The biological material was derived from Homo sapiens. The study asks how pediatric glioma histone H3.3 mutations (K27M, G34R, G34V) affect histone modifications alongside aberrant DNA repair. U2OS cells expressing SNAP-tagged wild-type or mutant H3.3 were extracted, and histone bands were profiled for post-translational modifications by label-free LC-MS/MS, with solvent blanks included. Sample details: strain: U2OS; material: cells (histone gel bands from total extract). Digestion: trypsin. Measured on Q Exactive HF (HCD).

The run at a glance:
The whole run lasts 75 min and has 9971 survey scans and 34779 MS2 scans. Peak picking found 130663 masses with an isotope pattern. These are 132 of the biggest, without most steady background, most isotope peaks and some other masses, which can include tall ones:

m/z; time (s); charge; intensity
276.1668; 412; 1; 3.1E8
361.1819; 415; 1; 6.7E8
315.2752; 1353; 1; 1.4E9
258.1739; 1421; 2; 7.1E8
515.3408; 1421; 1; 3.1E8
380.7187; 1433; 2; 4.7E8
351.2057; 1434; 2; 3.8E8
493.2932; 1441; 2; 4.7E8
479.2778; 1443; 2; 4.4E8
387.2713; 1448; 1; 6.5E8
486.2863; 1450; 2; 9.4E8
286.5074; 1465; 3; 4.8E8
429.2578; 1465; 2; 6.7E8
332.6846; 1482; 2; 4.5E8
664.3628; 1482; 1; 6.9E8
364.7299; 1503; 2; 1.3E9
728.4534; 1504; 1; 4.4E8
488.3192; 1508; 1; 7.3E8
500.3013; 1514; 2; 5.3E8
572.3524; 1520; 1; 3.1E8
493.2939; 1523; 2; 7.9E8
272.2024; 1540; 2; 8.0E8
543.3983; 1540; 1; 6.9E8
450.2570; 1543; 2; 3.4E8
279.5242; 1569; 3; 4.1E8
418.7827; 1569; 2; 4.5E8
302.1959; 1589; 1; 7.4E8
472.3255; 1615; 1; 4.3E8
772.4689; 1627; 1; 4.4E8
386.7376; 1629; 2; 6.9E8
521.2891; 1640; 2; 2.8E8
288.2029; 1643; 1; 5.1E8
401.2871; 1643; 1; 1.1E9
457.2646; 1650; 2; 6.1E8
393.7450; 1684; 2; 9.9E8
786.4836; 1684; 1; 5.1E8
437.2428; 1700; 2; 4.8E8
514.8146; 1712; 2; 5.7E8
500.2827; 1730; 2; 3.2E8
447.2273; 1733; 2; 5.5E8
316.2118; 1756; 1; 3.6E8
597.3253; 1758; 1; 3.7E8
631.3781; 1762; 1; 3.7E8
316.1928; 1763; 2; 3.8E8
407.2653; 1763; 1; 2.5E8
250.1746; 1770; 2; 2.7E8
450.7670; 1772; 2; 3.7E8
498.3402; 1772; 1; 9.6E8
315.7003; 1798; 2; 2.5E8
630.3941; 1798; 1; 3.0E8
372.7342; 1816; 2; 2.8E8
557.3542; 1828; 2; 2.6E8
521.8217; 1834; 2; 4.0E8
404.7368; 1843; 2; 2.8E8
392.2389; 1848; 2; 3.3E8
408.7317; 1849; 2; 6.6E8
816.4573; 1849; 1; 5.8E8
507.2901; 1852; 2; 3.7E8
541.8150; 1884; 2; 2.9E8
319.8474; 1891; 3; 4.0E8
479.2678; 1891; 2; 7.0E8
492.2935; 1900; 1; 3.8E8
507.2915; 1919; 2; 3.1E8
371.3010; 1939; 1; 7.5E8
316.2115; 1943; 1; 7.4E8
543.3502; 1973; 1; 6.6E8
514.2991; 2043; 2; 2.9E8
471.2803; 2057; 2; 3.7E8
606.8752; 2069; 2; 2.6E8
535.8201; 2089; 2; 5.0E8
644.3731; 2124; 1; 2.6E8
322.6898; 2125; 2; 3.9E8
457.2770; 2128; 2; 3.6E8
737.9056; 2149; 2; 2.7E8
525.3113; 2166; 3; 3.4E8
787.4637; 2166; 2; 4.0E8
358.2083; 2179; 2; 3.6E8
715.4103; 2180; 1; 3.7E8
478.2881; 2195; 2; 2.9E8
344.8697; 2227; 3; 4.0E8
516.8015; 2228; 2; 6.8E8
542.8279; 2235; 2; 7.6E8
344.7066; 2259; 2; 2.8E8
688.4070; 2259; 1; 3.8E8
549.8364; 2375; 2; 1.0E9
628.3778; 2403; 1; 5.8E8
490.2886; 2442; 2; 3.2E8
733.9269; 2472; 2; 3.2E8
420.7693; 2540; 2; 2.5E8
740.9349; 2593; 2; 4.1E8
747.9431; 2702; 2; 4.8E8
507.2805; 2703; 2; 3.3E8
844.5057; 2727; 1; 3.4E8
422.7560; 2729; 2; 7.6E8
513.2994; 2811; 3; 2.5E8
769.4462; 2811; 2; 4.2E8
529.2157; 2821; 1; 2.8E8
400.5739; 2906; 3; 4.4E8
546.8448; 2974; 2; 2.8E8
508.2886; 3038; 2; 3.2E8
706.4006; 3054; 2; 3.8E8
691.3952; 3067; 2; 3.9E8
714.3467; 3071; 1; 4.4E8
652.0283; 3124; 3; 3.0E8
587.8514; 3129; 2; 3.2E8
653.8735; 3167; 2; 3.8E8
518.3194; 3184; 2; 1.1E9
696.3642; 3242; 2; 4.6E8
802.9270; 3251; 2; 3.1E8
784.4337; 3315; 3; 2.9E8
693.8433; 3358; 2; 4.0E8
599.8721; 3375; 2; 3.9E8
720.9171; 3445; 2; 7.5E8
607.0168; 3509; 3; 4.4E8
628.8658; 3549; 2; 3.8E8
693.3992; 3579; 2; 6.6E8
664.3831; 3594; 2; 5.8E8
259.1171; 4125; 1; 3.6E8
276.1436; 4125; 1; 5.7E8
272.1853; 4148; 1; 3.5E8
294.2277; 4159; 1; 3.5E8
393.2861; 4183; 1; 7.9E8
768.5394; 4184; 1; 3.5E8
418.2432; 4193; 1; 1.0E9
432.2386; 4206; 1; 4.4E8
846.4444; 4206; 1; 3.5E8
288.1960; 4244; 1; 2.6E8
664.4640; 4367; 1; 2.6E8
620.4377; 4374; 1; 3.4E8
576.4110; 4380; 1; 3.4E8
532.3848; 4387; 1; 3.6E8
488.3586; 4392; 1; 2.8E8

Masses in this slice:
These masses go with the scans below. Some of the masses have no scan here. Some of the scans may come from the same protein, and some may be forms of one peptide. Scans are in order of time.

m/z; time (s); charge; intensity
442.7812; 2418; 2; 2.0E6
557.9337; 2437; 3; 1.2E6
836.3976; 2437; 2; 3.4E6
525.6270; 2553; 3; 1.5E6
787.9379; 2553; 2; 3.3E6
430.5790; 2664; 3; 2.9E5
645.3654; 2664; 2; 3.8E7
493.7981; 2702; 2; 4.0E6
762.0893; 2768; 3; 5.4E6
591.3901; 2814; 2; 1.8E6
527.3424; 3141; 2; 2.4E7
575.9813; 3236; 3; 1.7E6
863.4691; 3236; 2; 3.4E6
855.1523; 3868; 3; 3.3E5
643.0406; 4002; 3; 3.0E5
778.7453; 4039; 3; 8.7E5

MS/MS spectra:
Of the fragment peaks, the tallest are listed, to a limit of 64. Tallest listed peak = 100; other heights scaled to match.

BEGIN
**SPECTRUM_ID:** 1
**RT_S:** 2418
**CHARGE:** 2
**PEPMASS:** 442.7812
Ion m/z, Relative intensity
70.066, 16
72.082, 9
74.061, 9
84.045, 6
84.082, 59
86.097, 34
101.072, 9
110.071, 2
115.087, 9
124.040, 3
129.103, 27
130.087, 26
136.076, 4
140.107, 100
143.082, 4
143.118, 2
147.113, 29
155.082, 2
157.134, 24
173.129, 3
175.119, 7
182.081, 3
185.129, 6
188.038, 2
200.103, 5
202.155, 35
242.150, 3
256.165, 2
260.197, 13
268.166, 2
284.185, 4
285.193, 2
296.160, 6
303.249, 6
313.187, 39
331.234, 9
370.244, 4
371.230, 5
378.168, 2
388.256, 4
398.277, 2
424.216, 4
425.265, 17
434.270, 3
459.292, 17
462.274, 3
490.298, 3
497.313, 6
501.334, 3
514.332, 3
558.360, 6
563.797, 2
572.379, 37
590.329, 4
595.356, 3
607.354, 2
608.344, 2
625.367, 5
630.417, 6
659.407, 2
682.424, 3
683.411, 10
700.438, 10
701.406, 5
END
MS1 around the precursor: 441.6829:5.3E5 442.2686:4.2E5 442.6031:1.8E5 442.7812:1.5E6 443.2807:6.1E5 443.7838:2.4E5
Fragment annotation:
147.113 → y1
260.197 → y2
388.256 → y3
459.292 → y4
572.379 → y5
700.438 → y6
313.187 → b2
497.313 → b4
625.367 → b5
129.103 → y1-H2O
130.087 → y1-NH3
370.244 → y3-H2O
371.230 → y3-NH3
683.411 → y6-NH3
296.160 → b2-NH3
607.354 → b5-H2O
608.344 → b5-NH3
157.134 → a1
285.193 → a2
398.277 → a3
434.270 → parent-NH3^2
84.045 → Imm-Q-NH3
84.082 → Imm-K-NH3
86.097 → Imm-L/I
101.072 → Imm-Q
Peptide candidates:
- K[Propionyl]QLAQIK: strong
- [Propionyl]-KQLAQIK: very weak
The fragments leave the site open.

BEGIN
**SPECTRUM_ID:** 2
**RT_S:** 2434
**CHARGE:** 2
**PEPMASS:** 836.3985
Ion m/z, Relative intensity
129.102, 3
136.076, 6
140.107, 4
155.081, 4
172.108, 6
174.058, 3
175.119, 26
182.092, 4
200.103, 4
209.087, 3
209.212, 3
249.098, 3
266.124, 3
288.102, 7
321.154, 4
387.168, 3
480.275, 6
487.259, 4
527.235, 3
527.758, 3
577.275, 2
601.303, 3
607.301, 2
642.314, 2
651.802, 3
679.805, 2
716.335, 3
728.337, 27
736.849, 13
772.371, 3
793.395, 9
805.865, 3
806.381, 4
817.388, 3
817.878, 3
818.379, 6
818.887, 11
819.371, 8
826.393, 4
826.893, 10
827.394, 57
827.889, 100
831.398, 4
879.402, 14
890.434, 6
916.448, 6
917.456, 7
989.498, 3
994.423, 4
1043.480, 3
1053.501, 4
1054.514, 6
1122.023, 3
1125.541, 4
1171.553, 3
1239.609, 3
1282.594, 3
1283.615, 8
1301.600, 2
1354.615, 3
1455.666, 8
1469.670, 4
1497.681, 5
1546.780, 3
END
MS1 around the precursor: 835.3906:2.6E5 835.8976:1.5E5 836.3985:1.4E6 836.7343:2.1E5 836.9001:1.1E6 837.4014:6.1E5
Fragment annotation:
175.119 → y1
716.335 → y5
879.402 → y6
994.423 → y7
736.849 → y12^2
772.371 → y13^2
200.103 → b2
793.395 → b8
1043.480 → b10
1171.553 → b11
1497.681 → b13
321.154 → y2-NH3
1301.600 → y10-NH3
679.805 → y11-NH3^2
1455.666 → y12-NH3
728.337 → y12-NH3^2
182.092 → b2-H2O
577.275 → b11-H2O^2
172.108 → a2
827.394 → parent-H2O^2
827.889 → parent-NH3^2
155.081 → int. PG
136.076 → Imm-Y
Peptide candidates:
- QAPGPARDYSQYYR: very strong

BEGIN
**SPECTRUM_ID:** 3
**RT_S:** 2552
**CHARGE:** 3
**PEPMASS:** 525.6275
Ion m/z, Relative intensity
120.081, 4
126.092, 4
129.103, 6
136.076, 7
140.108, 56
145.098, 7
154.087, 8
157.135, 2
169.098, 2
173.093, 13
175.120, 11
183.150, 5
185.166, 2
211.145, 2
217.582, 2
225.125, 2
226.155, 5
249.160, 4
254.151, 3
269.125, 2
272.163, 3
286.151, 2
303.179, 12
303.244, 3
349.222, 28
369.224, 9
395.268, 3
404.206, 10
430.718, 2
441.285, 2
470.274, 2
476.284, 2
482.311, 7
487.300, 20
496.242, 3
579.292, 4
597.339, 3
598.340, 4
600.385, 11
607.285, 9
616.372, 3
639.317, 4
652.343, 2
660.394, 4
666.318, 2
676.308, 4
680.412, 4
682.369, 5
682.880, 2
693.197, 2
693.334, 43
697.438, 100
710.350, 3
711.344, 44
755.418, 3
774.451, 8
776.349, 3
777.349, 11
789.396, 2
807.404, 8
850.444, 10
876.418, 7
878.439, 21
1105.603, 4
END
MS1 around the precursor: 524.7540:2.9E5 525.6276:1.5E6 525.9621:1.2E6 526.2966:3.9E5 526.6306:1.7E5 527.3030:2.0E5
Fragment annotation:
175.120 → y1
303.179 → y3
487.300 → y4
600.385 → y5
697.438 → y6
349.222 → y6^2
441.285 → y7^2
286.151 → b2
607.285 → b5
878.439 → b7
470.274 → y4-NH3
680.412 → y6-NH3
476.284 → y8-NH3^2
269.125 → b2-NH3
676.308 → b6-H2O
430.718 → b7-H2O^2
579.292 → a5
850.444 → a7
183.150 → int. PL-CO
211.145 → int. PL
254.151 → int. SK[Propionyl]-H2O
272.163 → int. SK[Propionyl]
395.268 → int. K[Propionyl]PL
136.076 → Imm-Y
Peptide candidates:
- ERYSASK[Propionyl]PLK[Propionyl]GAR: strong

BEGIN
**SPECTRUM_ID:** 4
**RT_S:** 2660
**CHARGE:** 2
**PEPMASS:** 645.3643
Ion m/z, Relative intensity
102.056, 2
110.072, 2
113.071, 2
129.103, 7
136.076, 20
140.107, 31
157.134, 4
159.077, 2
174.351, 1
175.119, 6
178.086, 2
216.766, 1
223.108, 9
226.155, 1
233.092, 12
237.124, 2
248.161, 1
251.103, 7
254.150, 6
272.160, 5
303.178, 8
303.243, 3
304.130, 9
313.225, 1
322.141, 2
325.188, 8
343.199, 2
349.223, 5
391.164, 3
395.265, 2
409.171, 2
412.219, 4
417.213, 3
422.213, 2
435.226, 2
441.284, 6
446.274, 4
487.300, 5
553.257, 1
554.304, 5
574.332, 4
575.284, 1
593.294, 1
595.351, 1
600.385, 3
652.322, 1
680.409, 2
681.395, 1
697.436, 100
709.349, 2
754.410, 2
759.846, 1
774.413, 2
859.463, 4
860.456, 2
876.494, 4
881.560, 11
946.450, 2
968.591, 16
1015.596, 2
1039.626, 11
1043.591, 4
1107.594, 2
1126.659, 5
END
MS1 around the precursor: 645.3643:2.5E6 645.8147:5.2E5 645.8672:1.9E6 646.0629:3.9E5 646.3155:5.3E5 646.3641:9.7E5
Compared with scan 3, this peptide measures about 285.15 Da lighter. The peaks in common include scan 3's y1, y3, y4, y5, y6, y6^2 and y7^2. Shifted by that mass: that scan's b5 to 322.141 (b3 here), b7 to 593.294 (b5 here).
Fragment annotation:
175.119 → y1
303.178 → y3
487.300 → y4
600.385 → y5
697.436 → y6
349.223 → y6^2
881.560 → y7
441.284 → y7^2
968.591 → y8
1039.626 → y9
1126.659 → y10
251.103 → b2
322.141 → b3
409.171 → b4
593.294 → b5
680.409 → y6-NH3
233.092 → b2-H2O
304.130 → b3-H2O
391.164 → b4-H2O
575.284 → b5-H2O
223.108 → a2
159.077 → int. SA
254.150 → int. SK[Propionyl]-H2O
272.160 → int. SK[Propionyl]
325.188 → int. ASK[Propionyl]-H2O
343.199 → int. ASK[Propionyl]
395.265 → int. K[Propionyl]PL
136.076 → Imm-Y
Peptide candidates:
- YSASK[Propionyl]PLK[Propionyl]GAR: strong

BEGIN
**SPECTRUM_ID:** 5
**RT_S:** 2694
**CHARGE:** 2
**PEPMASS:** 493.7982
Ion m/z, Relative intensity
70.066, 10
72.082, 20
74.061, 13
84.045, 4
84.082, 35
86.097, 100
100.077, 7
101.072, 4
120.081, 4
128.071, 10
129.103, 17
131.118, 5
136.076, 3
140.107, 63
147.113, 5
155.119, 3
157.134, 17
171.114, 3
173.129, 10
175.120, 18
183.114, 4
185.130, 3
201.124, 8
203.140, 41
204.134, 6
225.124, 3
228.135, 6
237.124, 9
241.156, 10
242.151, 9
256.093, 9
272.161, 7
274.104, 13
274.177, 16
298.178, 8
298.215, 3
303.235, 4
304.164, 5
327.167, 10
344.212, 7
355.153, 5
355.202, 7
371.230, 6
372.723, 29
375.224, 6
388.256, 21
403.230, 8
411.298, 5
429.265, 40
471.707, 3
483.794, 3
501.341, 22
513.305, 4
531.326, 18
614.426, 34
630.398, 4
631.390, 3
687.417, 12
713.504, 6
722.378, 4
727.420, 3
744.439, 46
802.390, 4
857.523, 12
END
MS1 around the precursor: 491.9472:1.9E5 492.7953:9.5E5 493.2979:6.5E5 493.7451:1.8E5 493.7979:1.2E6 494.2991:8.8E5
Fragment annotation:
147.113 → y1
204.134 → y2
388.256 → y3
501.341 → y4
614.426 → y5
274.104 → b3
129.103 → y1-H2O
371.230 → y3-NH3
256.093 → b3-H2O
411.298 → int. LLK[Propionyl]
72.082 → Imm-V
74.061 → Imm-T
84.082 → Imm-K-NH3
86.097 → Imm-L/I
Peptide candidates:
- GDTVLLK[Propionyl]GK: strong

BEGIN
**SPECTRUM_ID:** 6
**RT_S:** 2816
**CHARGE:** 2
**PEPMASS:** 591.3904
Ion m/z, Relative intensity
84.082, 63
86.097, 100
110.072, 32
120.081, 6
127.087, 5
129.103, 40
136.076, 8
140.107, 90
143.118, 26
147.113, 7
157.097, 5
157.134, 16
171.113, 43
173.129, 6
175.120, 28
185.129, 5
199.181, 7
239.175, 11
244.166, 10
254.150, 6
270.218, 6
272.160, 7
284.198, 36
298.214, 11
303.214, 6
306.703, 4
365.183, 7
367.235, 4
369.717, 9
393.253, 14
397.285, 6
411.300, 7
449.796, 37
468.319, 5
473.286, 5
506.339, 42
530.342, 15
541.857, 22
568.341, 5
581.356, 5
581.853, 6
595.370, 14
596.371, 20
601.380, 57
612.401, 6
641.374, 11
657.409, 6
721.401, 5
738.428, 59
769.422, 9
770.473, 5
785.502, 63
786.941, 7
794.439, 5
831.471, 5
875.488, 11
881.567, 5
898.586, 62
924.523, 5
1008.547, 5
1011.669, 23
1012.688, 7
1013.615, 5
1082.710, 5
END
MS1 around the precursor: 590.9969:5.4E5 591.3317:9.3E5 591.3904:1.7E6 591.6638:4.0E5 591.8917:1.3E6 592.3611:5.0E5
Fragment annotation:
147.113 → y1
303.214 → y2
530.342 → y4
601.380 → y5
785.502 → y6
393.253 → y6^2
898.586 → y7
449.796 → y7^2
1011.669 → y8
506.339 → y8^2
1082.710 → y9
541.857 → y9^2
171.113 → b2
284.198 → b3
397.285 → b4
129.103 → y1-H2O
881.567 → y7-NH3
143.118 → a2
157.134 → int. AI-CO
185.129 → int. AI
270.218 → int. LK[Propionyl]-CO
298.214 → int. LK[Propionyl]
411.300 → int. ILK[Propionyl]
84.082 → Imm-K-NH3
86.097 → Imm-L/I
Peptide candidates:
- VAILK[Propionyl]ANLRK: strong

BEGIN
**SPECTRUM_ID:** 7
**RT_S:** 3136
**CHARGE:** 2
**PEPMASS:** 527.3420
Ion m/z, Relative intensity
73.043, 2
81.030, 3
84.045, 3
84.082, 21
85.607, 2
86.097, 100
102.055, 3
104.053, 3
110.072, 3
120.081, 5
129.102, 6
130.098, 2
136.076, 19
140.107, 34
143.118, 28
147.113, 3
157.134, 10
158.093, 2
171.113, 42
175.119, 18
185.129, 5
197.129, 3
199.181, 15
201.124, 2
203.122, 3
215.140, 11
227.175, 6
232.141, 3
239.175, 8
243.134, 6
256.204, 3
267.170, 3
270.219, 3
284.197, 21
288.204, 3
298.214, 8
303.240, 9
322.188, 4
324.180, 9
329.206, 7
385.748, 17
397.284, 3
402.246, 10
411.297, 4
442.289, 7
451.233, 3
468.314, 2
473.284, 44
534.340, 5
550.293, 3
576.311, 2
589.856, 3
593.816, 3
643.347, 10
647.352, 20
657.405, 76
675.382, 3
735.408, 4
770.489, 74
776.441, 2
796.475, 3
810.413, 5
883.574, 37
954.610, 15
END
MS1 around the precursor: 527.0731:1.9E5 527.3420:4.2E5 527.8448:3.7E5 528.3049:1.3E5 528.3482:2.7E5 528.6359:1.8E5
Relative to scan 6, the neutral mass is about 128.10 Da lighter. The peaks in common include that scan's b2, b3 and b4. Shifted by that mass, divided by the ion's charge: scan 6's y2 to 175.119 (y1 here), y4 to 402.246 (y3 here), y5 to 473.284 (y4 here), y6 to 657.405 (y5 here), y6^2 to 329.206 (y5^2 here).
Fragment annotation:
175.119 → y1
288.204 → y2
402.246 → y3
473.284 → y4
657.405 → y5
329.206 → y5^2
770.489 → y6
385.748 → y6^2
883.574 → y7
442.289 → y7^2
954.610 → y8
171.113 → b2
284.197 → b3
397.284 → b4
158.093 → y1-NH3
143.118 → a2
256.204 → a3
157.134 → int. AI-CO
185.129 → int. AI
199.181 → int. IL-CO
227.175 → int. IL
270.219 → int. LK[Propionyl]-CO
298.214 → int. LK[Propionyl]
411.297 → int. ILK[Propionyl]
86.097 → Imm-L/I
Peptide candidates:
- VAILK[Propionyl]ANLR: strong

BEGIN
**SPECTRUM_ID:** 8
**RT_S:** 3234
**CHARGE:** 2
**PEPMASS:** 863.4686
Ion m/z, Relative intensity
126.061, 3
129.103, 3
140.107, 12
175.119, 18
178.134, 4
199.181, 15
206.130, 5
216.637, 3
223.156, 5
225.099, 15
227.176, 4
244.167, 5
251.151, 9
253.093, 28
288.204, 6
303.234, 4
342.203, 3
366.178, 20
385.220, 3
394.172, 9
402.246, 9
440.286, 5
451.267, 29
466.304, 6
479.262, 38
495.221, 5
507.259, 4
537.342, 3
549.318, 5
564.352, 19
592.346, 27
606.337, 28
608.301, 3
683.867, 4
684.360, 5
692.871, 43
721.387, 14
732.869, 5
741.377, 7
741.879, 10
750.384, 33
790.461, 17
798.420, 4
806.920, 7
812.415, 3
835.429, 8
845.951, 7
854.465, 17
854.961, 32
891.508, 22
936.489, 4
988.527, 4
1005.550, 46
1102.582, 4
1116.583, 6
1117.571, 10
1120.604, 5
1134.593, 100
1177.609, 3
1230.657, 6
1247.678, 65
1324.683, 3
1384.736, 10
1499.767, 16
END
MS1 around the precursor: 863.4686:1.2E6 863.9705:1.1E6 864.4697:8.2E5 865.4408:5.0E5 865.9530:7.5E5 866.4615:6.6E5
Fragment annotation:
175.119 → y1
288.204 → y2
402.246 → y3
549.318 → y4
606.337 → y5
790.461 → y6
891.508 → y7
1005.550 → y8
1134.593 → y9
1247.678 → y10
1384.736 → y11
692.871 → y11^2
1499.767 → y12
750.384 → y12^2
806.920 → y13^2
227.176 → b2
342.203 → b3
479.262 → b4
592.346 → b5
721.387 → b6
835.429 → b7
936.489 → b8
1120.604 → b9
1324.683 → b11
385.220 → y3-NH3
988.527 → y8-NH3
1116.583 → y9-H2O
1117.571 → y9-NH3
1230.657 → y10-NH3
683.867 → y11-H2O^2
684.360 → y11-NH3^2
741.377 → y12-H2O^2
741.879 → y12-NH3^2
798.420 → y13-NH3^2
1102.582 → b9-H2O
199.181 → a2
451.267 → a4
564.352 → a5
854.465 → parent-H2O^2
854.961 → parent-NH3^2
223.156 → int. HL-CO
225.099 → int. DH-CO
251.151 → int. HL
253.093 → int. DH
366.178 → int. IDH
495.221 → int. DHLE
Peptide candidates:
- LIDHLENTK[Propionyl]GFNLR: strong

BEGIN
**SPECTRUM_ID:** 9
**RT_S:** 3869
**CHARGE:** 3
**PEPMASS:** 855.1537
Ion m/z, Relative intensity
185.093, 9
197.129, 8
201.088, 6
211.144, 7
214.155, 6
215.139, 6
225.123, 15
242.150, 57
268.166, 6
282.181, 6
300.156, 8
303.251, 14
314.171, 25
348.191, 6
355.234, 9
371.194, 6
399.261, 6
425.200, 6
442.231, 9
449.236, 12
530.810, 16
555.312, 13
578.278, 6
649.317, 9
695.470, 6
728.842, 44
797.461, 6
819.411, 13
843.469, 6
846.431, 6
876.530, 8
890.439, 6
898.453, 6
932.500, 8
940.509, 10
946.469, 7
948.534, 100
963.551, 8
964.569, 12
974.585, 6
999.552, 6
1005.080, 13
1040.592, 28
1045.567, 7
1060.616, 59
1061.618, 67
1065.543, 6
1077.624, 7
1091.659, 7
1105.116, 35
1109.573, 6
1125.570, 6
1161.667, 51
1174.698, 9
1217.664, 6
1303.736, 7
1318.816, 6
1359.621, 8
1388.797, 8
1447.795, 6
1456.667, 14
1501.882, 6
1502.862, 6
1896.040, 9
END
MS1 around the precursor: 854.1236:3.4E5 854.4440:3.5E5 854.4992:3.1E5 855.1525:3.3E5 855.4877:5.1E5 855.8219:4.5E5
Fragment annotation:
348.191 → y4
449.236 → y5
225.123 → y5^2
578.278 → y6
649.317 → y7
819.411 → y9
932.500 → y10
843.469 → y17^2
1896.040 → y19
948.534 → y19^2
1005.080 → y20^2
1040.592 → y21^2
1105.116 → y22^2
1161.667 → y23^2
242.150 → b2
355.234 → b3
555.312 → b5
214.155 → a2
201.088 → int. EA
211.144 → int. IP
282.181 → int. AIP
314.171 → int. IEA
371.194 → int. QIE
442.231 → int. QIEA
Peptide candidates:
- IQIEAIPLALQGRDIIGLAETGSGK: very strong

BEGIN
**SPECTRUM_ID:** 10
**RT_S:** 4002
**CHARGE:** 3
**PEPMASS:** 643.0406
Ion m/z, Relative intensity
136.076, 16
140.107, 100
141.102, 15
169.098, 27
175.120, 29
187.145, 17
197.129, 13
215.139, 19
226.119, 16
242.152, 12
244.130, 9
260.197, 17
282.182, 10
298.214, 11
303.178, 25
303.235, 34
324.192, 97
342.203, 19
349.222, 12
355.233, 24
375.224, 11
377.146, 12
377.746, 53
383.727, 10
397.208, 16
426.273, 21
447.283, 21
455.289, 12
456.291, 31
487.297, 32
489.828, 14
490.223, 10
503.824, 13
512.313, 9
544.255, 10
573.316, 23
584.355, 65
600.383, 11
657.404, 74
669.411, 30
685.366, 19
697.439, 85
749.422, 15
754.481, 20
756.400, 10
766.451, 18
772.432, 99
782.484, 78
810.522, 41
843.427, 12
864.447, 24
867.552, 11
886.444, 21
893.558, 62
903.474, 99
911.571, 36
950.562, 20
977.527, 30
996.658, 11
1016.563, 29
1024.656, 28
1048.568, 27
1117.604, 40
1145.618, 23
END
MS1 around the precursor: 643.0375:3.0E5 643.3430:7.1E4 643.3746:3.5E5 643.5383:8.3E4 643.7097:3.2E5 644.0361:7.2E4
Fragment annotation:
175.120 → y1
303.178 → y2
487.297 → y3
600.383 → y4
657.404 → y5
772.432 → y6
903.474 → y7
1016.563 → y8
1117.604 → y9
456.291 → b4
584.355 → b5
697.439 → b6
349.222 → b6^2
810.522 → b7
911.571 → b8
1024.656 → b9
886.444 → y7-NH3
893.558 → b8-H2O
447.283 → b8-H2O^2
503.824 → b9-H2O^2
996.658 → a9
187.145 → int. LT-CO
197.129 → int. LT-H2O
215.139 → int. LT
242.152 → int. QL
298.214 → int. LK[Propionyl]
355.233 → int. QLL
426.273 → int. LK[Propionyl]Q
Peptide candidates:
- RIVSQLLTLMDGLK[Propionyl]QR: strong

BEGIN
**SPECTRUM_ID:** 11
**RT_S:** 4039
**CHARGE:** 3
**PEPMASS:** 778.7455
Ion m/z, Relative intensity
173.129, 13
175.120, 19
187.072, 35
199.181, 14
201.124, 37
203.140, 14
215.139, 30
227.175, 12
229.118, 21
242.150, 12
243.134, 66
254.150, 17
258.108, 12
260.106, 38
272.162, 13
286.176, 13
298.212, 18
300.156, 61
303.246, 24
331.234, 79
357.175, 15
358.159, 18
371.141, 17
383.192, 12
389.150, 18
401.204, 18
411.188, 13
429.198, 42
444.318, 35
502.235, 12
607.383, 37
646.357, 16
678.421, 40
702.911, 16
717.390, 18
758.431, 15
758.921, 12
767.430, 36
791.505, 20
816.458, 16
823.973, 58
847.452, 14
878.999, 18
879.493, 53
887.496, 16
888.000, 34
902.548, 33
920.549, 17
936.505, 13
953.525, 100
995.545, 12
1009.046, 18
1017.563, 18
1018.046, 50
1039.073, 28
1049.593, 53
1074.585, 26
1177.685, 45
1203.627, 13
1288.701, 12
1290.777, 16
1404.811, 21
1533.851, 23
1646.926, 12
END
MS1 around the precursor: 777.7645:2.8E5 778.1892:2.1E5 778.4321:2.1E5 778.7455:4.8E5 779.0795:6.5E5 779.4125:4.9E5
Fragment annotation:
331.234 → y2
444.318 → y3
607.383 → y4
678.421 → y5
791.505 → y6
920.549 → y7
1049.593 → y8
1177.685 → y9
1290.777 → y10
1404.811 → y11
702.911 → y11^2
1533.851 → y12
767.430 → y12^2
1646.926 → y13
823.973 → y13^2
888.000 → y14^2
953.525 → y15^2
1018.046 → y16^2
1074.585 → y17^2
187.072 → b2
300.156 → b3
429.198 → b4
758.431 → y12-H2O^2
758.921 → y12-NH3^2
878.999 → y14-H2O^2
879.493 → y14-NH3^2
1009.046 → y16-H2O^2
411.188 → b4-H2O
272.162 → a3
401.204 → a4
201.124 → int. DL-CO
215.139 → int. LE-CO
229.118 → int. DL
242.150 → int. QI
243.134 → int. LE
260.106 → int. MQ
298.212 → int. LK[Propionyl]
357.175 → int. IEN
358.159 → int. DLE
371.141 → int. EMQ-H2O
389.150 → int. EMQ
502.235 → int. LEMQ
Peptide candidates:
- ADLEMQIENLKEELAYLK[Propionyl]K: moderate
- ADLEMQIENLKEELAYLKK[Propionyl]: very weak
The fragments leave the site open.

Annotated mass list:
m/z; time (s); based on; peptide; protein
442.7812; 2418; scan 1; K[Propionyl]QLAQIK (site uncertain); VCP (or a close relative)
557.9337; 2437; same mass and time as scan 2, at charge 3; QAPGPARDYSQYYR; KRT17 (or a close relative), a contaminant
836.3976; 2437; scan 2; QAPGPARDYSQYYR; KRT17 (or a close relative), a contaminant
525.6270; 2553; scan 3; ERYSASK[Propionyl]PLK[Propionyl]GAR; AHCY
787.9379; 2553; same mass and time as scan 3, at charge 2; ERYSASK[Propionyl]PLK[Propionyl]GAR; AHCY
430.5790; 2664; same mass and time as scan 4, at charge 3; YSASK[Propionyl]PLK[Propionyl]GAR; AHCY
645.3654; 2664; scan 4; YSASK[Propionyl]PLK[Propionyl]GAR; AHCY
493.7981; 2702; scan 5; GDTVLLK[Propionyl]GK; VCP
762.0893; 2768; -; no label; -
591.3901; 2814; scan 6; VAILK[Propionyl]ANLRK; VCP
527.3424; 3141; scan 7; VAILK[Propionyl]ANLR; VCP
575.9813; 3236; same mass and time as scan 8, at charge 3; LIDHLENTK[Propionyl]GFNLR; DDX47
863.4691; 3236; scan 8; LIDHLENTK[Propionyl]GFNLR; DDX47
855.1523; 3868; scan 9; IQIEAIPLALQGRDIIGLAETGSGK; DDX47
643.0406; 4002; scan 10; RIVSQLLTLMDGLK[Propionyl]QR; VCP
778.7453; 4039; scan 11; ADLEMQIENLKEELAYLK[Propionyl]K (site uncertain); KRT17 (or a close relative), a contaminant

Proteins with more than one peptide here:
- Scans 1, 5, 6, 7 and 10: 5 peptides of Transitional endoplasmic reticulum ATPase (VCP, P55072). These scans cover residues 54-62, 211-217, 323-338 and 654-663 of its 806 residues. 1 of the peptides could also come from a close relative.
- Scans 2 and 11: 2 peptides of Keratin, type I cytoskeletal 17 (KRT17, Q04695), a common contaminant. These scans cover residues 123-136 and 202-220 of its 432 residues.
- Scans 3 and 4: 2 peptides of Adenosylhomocysteinase (AHCY, P23526). These scans cover residues 37-49 of its 432 residues.
- Scans 8 and 9: 2 peptides of Probable ATP-dependent RNA helicase DDX47 (DDX47, Q9H0S4). These scans cover residues 50-74 and 153-166 of its 455 residues.